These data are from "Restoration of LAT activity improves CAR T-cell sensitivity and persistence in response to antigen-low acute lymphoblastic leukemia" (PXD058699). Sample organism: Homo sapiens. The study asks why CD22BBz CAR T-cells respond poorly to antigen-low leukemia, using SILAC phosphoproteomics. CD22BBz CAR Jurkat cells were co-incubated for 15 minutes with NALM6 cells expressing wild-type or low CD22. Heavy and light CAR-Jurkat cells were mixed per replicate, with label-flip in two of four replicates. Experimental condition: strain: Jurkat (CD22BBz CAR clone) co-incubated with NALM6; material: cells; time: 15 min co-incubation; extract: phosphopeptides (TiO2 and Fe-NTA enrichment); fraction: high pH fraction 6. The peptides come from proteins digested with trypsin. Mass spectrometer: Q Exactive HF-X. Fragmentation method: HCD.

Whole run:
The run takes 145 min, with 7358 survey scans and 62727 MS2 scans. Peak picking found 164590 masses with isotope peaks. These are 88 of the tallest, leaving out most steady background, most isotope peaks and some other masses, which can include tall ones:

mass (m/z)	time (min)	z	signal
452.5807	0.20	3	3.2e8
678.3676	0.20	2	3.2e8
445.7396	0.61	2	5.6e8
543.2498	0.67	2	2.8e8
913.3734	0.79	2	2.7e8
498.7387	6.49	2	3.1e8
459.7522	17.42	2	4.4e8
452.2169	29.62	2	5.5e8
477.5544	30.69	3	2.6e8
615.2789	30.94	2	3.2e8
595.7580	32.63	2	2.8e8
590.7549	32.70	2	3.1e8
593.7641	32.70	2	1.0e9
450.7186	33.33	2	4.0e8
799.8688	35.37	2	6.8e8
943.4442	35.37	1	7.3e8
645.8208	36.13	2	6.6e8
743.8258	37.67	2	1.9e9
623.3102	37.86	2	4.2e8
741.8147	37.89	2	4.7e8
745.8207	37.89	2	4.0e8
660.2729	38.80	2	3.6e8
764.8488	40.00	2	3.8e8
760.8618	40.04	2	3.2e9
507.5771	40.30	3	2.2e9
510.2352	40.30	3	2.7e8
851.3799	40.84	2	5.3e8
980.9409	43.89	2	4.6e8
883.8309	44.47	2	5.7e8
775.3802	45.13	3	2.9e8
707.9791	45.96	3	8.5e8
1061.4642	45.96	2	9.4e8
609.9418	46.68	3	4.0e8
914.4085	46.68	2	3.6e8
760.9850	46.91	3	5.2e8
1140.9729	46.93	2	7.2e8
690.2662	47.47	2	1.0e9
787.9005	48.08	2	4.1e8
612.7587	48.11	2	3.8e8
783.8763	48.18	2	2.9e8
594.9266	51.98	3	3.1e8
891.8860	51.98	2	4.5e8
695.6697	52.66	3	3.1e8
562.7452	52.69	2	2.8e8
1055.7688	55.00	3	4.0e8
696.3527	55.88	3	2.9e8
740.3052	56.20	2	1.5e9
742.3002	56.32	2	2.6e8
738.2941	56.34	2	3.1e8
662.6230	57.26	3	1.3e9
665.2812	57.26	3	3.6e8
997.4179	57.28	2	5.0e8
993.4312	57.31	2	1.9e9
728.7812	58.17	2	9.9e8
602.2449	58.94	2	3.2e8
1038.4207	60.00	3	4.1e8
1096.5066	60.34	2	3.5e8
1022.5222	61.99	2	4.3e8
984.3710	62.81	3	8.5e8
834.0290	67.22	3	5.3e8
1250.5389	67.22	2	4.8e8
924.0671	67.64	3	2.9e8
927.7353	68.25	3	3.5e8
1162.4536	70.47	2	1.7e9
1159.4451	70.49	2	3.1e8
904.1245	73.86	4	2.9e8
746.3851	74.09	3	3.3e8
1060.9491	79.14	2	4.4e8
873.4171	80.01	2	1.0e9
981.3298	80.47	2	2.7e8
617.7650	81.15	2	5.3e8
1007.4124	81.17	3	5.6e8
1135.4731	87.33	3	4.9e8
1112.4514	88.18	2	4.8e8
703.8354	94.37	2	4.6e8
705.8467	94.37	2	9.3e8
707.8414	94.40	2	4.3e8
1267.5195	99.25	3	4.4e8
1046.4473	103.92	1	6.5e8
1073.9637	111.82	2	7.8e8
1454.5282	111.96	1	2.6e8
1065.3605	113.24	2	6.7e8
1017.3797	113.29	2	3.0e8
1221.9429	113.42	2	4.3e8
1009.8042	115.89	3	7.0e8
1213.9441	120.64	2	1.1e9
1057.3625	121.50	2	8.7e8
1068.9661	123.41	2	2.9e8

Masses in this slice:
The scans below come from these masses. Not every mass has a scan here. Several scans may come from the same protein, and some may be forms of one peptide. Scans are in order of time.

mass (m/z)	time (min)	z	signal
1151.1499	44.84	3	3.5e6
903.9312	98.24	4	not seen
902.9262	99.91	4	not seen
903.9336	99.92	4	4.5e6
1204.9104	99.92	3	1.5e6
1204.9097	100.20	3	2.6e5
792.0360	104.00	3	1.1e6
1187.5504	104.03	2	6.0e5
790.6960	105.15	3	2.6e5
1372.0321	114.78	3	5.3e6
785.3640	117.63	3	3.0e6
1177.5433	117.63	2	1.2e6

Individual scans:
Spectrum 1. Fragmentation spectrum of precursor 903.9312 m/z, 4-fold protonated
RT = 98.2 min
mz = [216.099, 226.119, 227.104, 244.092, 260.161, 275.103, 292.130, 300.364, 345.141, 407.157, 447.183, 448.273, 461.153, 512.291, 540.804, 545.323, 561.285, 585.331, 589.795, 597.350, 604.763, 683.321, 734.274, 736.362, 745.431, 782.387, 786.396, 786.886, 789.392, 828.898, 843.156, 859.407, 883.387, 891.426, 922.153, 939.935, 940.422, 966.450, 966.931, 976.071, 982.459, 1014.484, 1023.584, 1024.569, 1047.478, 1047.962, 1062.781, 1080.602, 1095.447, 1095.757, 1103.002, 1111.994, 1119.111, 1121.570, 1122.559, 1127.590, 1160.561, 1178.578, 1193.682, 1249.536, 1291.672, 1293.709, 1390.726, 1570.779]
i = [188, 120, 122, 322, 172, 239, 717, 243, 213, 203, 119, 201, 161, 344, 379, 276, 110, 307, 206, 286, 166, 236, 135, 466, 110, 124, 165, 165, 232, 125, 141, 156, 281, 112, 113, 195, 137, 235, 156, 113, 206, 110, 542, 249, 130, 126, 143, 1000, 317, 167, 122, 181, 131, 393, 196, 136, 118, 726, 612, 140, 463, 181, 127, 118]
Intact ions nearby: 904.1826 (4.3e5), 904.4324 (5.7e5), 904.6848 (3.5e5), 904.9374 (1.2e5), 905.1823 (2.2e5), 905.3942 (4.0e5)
Ion assignments: internal TN 216.10 | internal PQ 226.12 | internal PE 227.10 | b2-NH3 275.10 | b2 292.13 | internal TNE 345.14 | b3 407.16 | y3 447.18 | y4-H3PO4 448.27 | internal DEDT 461.15 | y9-H3PO4(2+) 512.29 | y10-H3PO4(2+) 540.80 | y9(2+) 561.29 | y5-H3PO4 585.33 | y10(2+) 589.80 | y11-H3PO4(2+) 597.35 | y5 683.32 | b6-H2O 734.27 | y6 782.39 | y15-NH3(2+) 859.41 | b15(2+) 883.39 | y24(3+) 922.15 | b16(2+) 939.94 | y9-H3PO4 1023.58 | b18(2+) 1047.48 | y10-H3PO4 1080.60 | b19-H2O(2+) 1103.00 | b19(2+) 1111.99 | y9 1121.57 | y10-H2O 1160.56 | y10 1178.58 | y11-H3PO4 1193.68 | y11 1291.67 | y12 1390.73
Proposed peptide: YQDEDTPPQEHISPQITNEVIGPELVHVS(ph)EK(+4)
Estimated probability: 0.90
Protein: Disks large homolog 1 (DLG1, Q12959)

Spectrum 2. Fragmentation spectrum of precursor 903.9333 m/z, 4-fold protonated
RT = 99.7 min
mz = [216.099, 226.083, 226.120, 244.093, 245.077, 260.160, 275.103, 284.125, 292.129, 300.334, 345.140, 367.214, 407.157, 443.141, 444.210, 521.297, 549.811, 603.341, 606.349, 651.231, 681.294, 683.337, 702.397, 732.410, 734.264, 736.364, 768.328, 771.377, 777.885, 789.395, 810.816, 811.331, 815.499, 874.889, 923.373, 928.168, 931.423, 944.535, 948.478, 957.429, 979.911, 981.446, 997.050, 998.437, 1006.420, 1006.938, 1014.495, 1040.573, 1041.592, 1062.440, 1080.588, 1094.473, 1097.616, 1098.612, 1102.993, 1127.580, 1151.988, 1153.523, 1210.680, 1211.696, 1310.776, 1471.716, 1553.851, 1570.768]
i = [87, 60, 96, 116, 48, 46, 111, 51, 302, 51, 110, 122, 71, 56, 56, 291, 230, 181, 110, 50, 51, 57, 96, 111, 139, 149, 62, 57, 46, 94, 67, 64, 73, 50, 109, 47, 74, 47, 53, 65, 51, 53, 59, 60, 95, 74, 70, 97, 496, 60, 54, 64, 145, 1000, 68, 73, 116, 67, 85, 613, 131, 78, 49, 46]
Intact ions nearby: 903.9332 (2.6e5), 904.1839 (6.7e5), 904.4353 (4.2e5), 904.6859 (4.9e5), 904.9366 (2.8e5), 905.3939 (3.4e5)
Ion assignments: internal TN 216.10 | internal PQ 226.12 | internal QD 244.09 | internal DE 245.08 | b2-NH3 275.10 | internal GPE 284.13 | b2 292.13 | internal TNE 345.14 | y3 367.21 | b3 407.16 | internal TNEV 444.21 | y9(2+) 521.30 | y10(2+) 549.81 | y5 603.34 | y11(2+) 606.35 | b5 651.23 | internal PQITNE 683.34 | b6-H3PO4 734.26 | b13(2+) 810.82 | y7 815.50 | b15(2+) 923.37 | y8 944.54 | b16(2+) 979.91 | b17-H3PO4(2+) 981.45 | y18(2+) 997.05 | y19(2+) 1040.57 | y9 1041.59 | y10 1098.61 | b19-H3PO4(2+) 1102.99 | b19(2+) 1151.99 | y11 1211.70 | y12 1310.78 | y14 1553.85
Proposed peptide: YQDEDT(ph)PPQEHISPQITNEVIGPELVHVSEK(+4)
Estimated probability: 0.80
Alternative assignments: YQDEDTPPQEHIS(ph)PQITNEVIGPELVHVSEK(+4) - 0.20
Protein: Disks large homolog 1 (DLG1, Q12959)

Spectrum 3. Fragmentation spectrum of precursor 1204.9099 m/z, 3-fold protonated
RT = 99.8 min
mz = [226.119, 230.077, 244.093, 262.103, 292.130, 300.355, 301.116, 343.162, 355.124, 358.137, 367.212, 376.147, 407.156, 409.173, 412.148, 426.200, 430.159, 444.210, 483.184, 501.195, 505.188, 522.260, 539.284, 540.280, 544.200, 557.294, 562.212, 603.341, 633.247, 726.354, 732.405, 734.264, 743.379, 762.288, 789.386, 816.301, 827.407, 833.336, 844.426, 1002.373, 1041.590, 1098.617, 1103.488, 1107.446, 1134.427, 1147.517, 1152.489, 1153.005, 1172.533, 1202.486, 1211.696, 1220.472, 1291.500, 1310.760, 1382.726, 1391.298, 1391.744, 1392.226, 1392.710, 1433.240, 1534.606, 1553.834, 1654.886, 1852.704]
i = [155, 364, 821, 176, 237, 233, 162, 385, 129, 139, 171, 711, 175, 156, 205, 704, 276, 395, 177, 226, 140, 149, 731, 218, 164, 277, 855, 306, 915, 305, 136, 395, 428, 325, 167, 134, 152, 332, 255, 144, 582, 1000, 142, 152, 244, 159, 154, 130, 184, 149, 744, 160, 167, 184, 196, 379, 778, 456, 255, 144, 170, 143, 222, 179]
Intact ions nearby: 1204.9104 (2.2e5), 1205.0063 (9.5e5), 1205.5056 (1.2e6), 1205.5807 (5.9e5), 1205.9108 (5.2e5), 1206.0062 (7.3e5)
Ion assignments: b2 292.13 | internal NEV 343.16 | y3 367.21 | b3 407.16 | internal TNEV 444.21 | y5 603.34 | b6-H3PO4 734.26 | y9 1041.59 | y10 1098.62 | y11 1211.70 | y12 1310.76 | y25-NH3(2+) 1382.73 | y14 1553.83 | y15 1654.89
Proposed peptide: YQDEDT(ph)PPQEHISPQITNEVIGPELVHVSEK(+4)
Estimated probability: 0.45
Alternative assignments: YQDEDTPPQEHIS(ph)PQITNEVIGPELVHVSEK(+4) - 0.40
Protein: Disks large homolog 1 (DLG1, Q12959)

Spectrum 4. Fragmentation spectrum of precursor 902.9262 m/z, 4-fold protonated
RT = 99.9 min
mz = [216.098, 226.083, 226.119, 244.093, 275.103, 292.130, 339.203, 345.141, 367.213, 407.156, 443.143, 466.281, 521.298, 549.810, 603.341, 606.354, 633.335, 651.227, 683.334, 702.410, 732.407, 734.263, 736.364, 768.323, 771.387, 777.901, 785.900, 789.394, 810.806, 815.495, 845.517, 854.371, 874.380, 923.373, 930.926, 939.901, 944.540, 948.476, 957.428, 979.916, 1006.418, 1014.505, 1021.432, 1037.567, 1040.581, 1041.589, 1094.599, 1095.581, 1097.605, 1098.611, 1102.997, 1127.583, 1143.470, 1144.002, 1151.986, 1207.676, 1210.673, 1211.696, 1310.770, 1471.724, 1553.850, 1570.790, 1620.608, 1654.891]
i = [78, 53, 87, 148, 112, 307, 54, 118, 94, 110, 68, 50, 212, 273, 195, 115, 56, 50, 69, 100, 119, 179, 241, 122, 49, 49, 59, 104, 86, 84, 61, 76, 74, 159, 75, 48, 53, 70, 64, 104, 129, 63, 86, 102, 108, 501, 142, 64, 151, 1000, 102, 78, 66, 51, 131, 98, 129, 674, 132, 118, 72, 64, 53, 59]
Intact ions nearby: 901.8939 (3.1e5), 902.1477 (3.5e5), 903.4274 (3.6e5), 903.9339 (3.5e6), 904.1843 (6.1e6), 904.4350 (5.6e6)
Ion assignments: b2-NH3 275.10 | b2 292.13 | internal PQI 339.20 | internal TNE 345.14 | b3 407.16 | b5 651.23 | internal PQITNE 683.33 | b6-H2O 734.26 | b13(2+) 810.81 | b15-H3PO4(2+) 874.38 | b15(2+) 923.37 | b16-H3PO4(2+) 930.93 | b16(2+) 979.92 | b17-H2O(2+) 1021.43 | y9 1037.57 | y10 1094.60 | b19-H3PO4(2+) 1103.00 | b19-NH3(2+) 1143.47 | b19(2+) 1151.99 | y11 1207.68 | b13 1620.61
Proposed peptide: YQDEDTPPQEHIS(ph)PQITNEVIGPELVHVSEK
Estimated probability: 0.55
Alternative assignments: YQDEDT(ph)PPQEHISPQITNEVIGPELVHVSEK - 0.35
Protein: Disks large homolog 1 (DLG1, Q12959)

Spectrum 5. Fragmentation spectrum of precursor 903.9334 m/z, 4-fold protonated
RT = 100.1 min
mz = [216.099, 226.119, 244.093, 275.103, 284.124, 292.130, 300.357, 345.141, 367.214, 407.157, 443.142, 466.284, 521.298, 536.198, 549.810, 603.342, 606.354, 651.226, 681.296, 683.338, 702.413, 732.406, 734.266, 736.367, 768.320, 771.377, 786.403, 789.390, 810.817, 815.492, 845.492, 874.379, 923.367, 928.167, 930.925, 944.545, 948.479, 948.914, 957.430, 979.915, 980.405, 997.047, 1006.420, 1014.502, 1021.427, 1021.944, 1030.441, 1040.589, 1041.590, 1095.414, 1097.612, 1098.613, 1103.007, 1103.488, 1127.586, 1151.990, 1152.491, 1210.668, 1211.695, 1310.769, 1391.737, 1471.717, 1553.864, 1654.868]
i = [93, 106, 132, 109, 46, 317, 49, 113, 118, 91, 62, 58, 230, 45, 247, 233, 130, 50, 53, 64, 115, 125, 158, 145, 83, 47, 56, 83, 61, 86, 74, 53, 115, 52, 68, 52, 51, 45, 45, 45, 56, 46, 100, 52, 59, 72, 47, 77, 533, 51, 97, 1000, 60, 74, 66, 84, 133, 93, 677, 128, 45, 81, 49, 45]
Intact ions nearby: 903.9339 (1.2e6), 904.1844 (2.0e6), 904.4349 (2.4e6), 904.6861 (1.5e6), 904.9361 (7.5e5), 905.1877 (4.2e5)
Ion assignments: internal TN 216.10 | internal PQ 226.12 | internal QD 244.09 | b2-NH3 275.10 | internal GPE 284.12 | b2 292.13 | internal TNE 345.14 | y3 367.21 | b3 407.16 | y4 466.28 | y9(2+) 521.30 | b4 536.20 | y10(2+) 549.81 | y5 603.34 | y11(2+) 606.35 | b5 651.23 | internal PQITNE 683.34 | y6 702.41 | b6-H2O 734.27 | b13(2+) 810.82 | y7 815.49 | b15-H3PO4(2+) 874.38 | b15(2+) 923.37 | b16-H3PO4(2+) 930.93 | y8 944.55 | b16(2+) 979.92 | y18(2+) 997.05 | b17-H2O(2+) 1021.43 | b17(2+) 1030.44 | y9 1041.59 | y10 1098.61 | b19-H3PO4(2+) 1103.01 | b19(2+) 1151.99 | b19(2+) 13C 1152.49 | y11 1211.70 | y12 1310.77 | y14 1553.86
Proposed peptide: YQDEDTPPQEHIS(ph)PQITNEVIGPELVHVSEK(+4)
Estimated probability: 0.55
Alternative assignments: YQDEDT(ph)PPQEHISPQITNEVIGPELVHVSEK(+4) - 0.45
Protein: Disks large homolog 1 (DLG1, Q12959)

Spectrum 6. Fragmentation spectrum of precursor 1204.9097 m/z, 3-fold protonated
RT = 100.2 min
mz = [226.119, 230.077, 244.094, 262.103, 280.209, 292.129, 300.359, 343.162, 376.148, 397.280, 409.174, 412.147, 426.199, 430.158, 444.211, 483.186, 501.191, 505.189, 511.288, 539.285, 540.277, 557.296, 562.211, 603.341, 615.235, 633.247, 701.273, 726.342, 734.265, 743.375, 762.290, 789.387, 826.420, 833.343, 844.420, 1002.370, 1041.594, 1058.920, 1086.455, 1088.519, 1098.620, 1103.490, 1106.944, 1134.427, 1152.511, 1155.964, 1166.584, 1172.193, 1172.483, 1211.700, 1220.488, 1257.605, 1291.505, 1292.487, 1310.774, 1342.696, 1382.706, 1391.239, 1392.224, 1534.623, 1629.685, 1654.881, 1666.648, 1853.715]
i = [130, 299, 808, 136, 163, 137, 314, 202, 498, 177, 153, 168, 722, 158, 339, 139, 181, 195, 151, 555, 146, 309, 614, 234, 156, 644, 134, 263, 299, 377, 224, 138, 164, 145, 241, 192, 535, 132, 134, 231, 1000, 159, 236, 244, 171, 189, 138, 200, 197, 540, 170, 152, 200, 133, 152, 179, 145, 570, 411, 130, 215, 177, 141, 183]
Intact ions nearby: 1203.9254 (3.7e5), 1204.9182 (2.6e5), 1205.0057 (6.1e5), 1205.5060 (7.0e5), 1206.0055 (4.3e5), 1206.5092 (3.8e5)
Ion assignments: b2 292.13 | internal NEV 343.16 | internal TNEV 444.21 | y5 603.34 | b6-H3PO4 734.27 | y9 1041.59 | y10 1098.62 | b20-H3PO4(2+) 1152.51 | y11 1211.70 | y12 1310.77 | y24(2+) 1342.70 | y25-NH3(2+) 1382.71 | y25(2+) 1391.24 | y15 1654.88
Proposed peptide: YQDEDT(ph)PPQEHISPQITNEVIGPELVHVSEK(+4)
Estimated probability: 0.80
Alternative assignments: YQDEDTPPQEHIS(ph)PQITNEVIGPELVHVSEK(+4) - 0.10
Protein: Disks large homolog 1 (DLG1, Q12959)

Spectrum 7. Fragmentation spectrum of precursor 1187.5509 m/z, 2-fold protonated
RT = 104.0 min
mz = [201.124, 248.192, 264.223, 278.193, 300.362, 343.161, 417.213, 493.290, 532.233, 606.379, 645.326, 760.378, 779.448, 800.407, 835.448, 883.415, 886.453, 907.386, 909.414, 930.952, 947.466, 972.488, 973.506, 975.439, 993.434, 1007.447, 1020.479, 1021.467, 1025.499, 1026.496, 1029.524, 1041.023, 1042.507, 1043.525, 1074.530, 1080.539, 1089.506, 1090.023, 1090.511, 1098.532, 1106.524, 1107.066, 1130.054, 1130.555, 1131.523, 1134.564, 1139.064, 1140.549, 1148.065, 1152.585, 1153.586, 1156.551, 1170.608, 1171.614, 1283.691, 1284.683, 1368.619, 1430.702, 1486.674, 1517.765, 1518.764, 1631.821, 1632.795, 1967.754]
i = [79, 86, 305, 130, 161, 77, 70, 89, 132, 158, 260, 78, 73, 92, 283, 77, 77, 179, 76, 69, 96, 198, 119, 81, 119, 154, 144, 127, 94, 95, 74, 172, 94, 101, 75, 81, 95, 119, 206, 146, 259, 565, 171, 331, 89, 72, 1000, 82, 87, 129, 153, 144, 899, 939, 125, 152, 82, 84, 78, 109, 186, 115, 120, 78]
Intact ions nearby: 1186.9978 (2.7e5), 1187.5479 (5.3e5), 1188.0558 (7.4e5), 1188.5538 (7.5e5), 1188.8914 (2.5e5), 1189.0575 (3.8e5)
Ion assignments: y2 264.22 | internal DLN 343.16 | b4-H3PO4 417.21 | y4 493.29 | b5-H3PO4 532.23 | y5 606.38 | b6-H3PO4 645.33 | y8 835.45 | b9-H3PO4 993.43 | b10-H3PO4 1106.52 | y11-H2O 1152.59 | y11-NH3 1153.59 | y11 1170.61 | y11 13C 1171.61 | y12 1283.69 | y14 1517.77 | y14 13C 1518.76 | y15 1631.82
Proposed peptide: GYLT(ph)DLNSM(ox)IPTHGGDINDIK(+4)
Estimated probability: 0.98
Protein: Pre-mRNA-processing factor 6 (PRPF6, O94906)

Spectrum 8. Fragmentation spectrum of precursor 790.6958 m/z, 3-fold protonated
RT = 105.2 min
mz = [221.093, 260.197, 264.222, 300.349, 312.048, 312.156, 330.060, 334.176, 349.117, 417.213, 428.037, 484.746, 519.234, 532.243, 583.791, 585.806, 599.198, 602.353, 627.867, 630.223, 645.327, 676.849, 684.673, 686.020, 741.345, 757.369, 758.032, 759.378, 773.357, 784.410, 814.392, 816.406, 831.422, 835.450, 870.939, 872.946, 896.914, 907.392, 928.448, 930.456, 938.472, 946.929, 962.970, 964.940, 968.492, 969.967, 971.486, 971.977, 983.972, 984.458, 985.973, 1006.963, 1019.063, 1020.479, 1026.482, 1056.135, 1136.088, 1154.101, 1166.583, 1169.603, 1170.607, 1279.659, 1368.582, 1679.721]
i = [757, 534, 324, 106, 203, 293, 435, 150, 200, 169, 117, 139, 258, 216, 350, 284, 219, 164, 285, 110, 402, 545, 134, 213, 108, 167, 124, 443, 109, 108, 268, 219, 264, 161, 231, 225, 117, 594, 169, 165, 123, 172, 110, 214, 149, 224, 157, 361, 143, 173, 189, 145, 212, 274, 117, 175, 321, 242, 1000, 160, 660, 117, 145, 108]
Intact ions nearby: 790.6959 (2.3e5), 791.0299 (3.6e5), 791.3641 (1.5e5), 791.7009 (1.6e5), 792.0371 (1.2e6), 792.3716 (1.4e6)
Relative to scan 7, this peptide measures about 4.02 Da lighter. Moved by the same mass: scan 7's y2 to 260.20, y5 to 602.35, y8 to 831.42, y11 to 1166.58, y12 to 1279.66.
Ion assignments: b2 221.09 | y2 260.20 | b3 334.18 | internal NSM(ox) 349.12 | b4-H3PO4 417.21 | y9(2+) 484.75 | b5-H3PO4 532.24 | y11(2+) 583.79 | y5 602.35 | b5 630.22 | b6-H3PO4 645.33 | y14(2+) 757.37 | precursor-H3PO4(3+) 758.03 | b7-H3PO4 759.38 | y15(2+) 814.39 | y8 831.42 | y16(2+) 870.94 | y17(2+) 928.45 | y9 968.49 | y18-H3PO4(2+) 969.97 | b19-H3PO4(2+) 1006.96 | y11 1166.58 | y12 1279.66
Proposed peptide: GYLT(ph)DLNSM(ox)IPTHGGDINDIK
Estimated probability: 0.99
Protein: Pre-mRNA-processing factor 6 (PRPF6, O94906)

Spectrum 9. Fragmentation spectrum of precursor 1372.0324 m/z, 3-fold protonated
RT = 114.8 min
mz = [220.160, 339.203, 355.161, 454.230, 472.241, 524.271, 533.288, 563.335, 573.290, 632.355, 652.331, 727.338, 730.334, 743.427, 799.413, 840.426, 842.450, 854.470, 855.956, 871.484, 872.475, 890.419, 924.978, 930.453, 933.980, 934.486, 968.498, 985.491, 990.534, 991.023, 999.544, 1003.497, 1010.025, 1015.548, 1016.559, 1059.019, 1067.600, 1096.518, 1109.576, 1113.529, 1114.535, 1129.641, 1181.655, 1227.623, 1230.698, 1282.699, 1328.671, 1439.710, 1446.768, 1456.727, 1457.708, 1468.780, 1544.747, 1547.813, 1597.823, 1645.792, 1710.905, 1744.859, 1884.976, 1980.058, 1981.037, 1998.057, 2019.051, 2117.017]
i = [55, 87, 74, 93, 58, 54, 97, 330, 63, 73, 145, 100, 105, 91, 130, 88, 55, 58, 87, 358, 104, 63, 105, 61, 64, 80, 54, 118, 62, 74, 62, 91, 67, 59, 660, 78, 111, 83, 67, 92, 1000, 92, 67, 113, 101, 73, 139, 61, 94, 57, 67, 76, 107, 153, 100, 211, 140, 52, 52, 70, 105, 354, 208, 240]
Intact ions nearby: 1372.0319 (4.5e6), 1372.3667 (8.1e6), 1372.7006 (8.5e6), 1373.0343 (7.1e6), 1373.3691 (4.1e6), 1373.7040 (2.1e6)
Ion assignments: b2 220.16 | internal PIQ 339.20 | internal PSSTV 472.24 | internal PSEPI 524.27 | b5 533.29 | y5 563.34 | internal PSSTVT 573.29 | y6-H3PO4 632.36 | internal PSEPIQ 652.33 | internal PVNTWE 727.34 | y6 730.33 | b7 743.43 | b14(2+) 799.41 | b15(2+) 855.96 | b8 871.48 | y8 930.45 | b17-H2O(2+) 933.98 | b17-H2O(2+) 13C 934.49 | b18-H2O(2+) 990.53 | b18-NH3(2+) 991.02 | y20-H3PO4(2+) 1010.03 | y10-H3PO4 1016.56 | y20(2+) 1059.02 | b10 1067.60 | y10-H2O 1096.52 | y10 1114.54 | y11-H3PO4 1129.64 | b11 1181.66 | y11 1227.62 | y12-H3PO4 1230.70 | b12 1282.70 | y12 1328.67 | y13-H2O 1439.71 | y14-H3PO4 1446.77 | y13 1457.71 | b13 1468.78 | y14 1544.75 | y15-H3PO4 1547.81 | b14 1597.82 | y15 1645.79 | b15 1710.91 | y16 1744.86 | b17 1884.98 | b18-H2O 1980.06 | b18-NH3 1981.04 | b18 1998.06 | y20-H3PO4 2019.05 | y20 2117.02
Proposed peptide: SK(+4)PSEPIQPVNTWEISSLPSSTVTSETLPSSLS(ph)PSVEK(+4)
Estimated probability: 0.98
Protein: Disks large homolog 1 (DLG1, Q12959)

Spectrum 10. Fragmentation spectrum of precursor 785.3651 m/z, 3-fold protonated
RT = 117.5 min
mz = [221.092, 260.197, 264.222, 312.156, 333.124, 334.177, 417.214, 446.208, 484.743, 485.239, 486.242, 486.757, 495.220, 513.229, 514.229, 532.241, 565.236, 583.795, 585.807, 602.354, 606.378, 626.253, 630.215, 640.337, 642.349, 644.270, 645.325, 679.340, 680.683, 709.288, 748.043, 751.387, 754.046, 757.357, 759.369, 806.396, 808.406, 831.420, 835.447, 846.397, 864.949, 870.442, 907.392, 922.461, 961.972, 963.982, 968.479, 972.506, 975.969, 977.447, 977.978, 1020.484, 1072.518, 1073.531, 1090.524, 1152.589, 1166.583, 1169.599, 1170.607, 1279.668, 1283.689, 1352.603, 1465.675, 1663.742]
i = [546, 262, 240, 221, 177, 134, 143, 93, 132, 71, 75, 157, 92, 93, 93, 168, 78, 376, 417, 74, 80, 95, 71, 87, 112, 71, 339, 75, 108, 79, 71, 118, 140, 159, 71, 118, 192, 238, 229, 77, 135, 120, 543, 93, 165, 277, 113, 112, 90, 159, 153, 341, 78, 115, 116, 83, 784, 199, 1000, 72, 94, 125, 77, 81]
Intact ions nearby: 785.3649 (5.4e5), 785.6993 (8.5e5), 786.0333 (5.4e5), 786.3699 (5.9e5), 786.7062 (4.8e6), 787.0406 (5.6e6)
Against scan 8, this peptide measures about 15.99 Da lighter. Shared peaks include scan 8's y2, y5, y8, y9, y9(2+), y11, y11(2+) and y12. Shifted by that mass, divided by the ion's charge: that scan's y15(2+) to 806.40.
Ion assignments: b2 221.09 | y2 260.20 | internal NSM 333.12 | b3 334.18 | b4-H3PO4 417.21 | internal LNSM 446.21 | y9(2+) 484.74 | b5-H3PO4 532.24 | internal PTHGGD 565.24 | y11(2+) 583.80 | y5 602.35 | b5 630.22 | y12(2+) 640.34 | b6-H3PO4 645.33 | b7-H3PO4 759.37 | y15(2+) 806.40 | y8 831.42 | b8-H3PO4 846.40 | y18-H3PO4(2+) 961.97 | y9 968.48 | b9-H3PO4 977.45 | b10-H3PO4 1090.52 | y11 1166.58 | y12 1279.67
Proposed peptide: GYLT(ph)DLNSMIPTHGGDINDIK
Estimated probability: 0.98
Protein: Pre-mRNA-processing factor 6 (PRPF6, O94906)

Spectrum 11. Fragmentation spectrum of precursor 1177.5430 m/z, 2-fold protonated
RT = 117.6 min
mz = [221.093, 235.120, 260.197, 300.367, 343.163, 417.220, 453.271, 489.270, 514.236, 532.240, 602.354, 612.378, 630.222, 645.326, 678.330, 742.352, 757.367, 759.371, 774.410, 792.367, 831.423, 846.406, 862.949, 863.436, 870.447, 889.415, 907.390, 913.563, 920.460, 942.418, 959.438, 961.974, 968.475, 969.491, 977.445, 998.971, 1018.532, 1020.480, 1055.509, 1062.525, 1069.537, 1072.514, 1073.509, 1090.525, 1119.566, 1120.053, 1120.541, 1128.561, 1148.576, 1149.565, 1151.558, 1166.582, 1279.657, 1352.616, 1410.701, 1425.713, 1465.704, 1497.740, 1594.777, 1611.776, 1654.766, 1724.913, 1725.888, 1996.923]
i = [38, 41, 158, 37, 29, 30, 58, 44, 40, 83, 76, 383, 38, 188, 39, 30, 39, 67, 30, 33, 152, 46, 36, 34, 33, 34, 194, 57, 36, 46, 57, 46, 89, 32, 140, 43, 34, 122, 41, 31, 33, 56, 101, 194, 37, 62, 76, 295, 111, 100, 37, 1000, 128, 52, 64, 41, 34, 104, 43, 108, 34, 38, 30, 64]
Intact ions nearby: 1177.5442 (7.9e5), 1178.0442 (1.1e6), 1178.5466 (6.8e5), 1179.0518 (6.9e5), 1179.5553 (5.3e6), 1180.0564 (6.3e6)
Same neutral mass as scan 10, in a different charge state and at about the same time. Shared peaks include scan 10's b2, b5, y2, y5, y8, y9, y11 and y12.
Ion assignments: b2 221.09 | y2 260.20 | internal DLN 343.16 | b4-H3PO4 417.22 | y4 489.27 | b5-H3PO4 532.24 | y5 602.35 | b5 630.22 | b6-H3PO4 645.33 | y7-NH3 757.37 | b7-H3PO4 759.37 | y7 774.41 | y8 831.42 | b8-H3PO4 846.41 | y16(2+) 862.95 | y17(2+) 920.46 | y18-H3PO4(2+) 961.97 | y9 968.48 | b9-H3PO4 977.45 | b19-H3PO4(2+) 998.97 | b20-H3PO4(2+) 1055.51 | y10 1069.54 | b10-H3PO4 1090.53 | precursor-H3PO4(2+) 1128.56 | y11-H2O 1148.58 | y11-NH3 1149.57 | y11 1166.58 | y12 1279.66 | y13 1410.70 | y14 1497.74 | y15-NH3 1594.78 | y15 1611.78 | b16-H3PO4 1654.77 | b19-H3PO4 1996.92
Proposed peptide: GYLT(ph)DLNSMIPTHGGDINDIK
Estimated probability: 0.99
Protein: Pre-mRNA-processing factor 6 (PRPF6, O94906)

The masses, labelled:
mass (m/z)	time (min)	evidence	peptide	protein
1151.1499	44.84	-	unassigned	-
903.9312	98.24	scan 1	YQDEDTPPQEHISPQITNEVIGPELVHVS(ph)EK(+4)	DLG1
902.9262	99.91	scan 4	YQDEDTPPQEHIS(ph)PQITNEVIGPELVHVSEK (site uncertain)	DLG1
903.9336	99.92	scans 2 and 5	YQDEDT(ph)PPQEHISPQITNEVIGPELVHVSEK(+4) (site uncertain)	DLG1
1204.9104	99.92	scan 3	YQDEDT(ph)PPQEHISPQITNEVIGPELVHVSEK(+4) (site uncertain)	DLG1
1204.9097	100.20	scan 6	YQDEDT(ph)PPQEHISPQITNEVIGPELVHVSEK(+4) (site uncertain)	DLG1
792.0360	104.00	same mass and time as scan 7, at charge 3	GYLT(ph)DLNSM(ox)IPTHGGDINDIK(+4)	PRPF6
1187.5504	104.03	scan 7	GYLT(ph)DLNSM(ox)IPTHGGDINDIK(+4)	PRPF6
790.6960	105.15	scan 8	GYLT(ph)DLNSM(ox)IPTHGGDINDIK	PRPF6
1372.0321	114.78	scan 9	SK(+4)PSEPIQPVNTWEISSLPSSTVTSETLPSSLS(ph)PSVEK(+4)	DLG1
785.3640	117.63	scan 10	GYLT(ph)DLNSMIPTHGGDINDIK	PRPF6
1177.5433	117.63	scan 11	GYLT(ph)DLNSMIPTHGGDINDIK	PRPF6

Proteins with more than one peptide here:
- Scans 1, 2, 3, 4, 5, 6 and 9: 2 peptides of Disks large homolog 1 (DLG1, Q12959). These scans cover residues 70-107 and 110-140 of its 904 residues.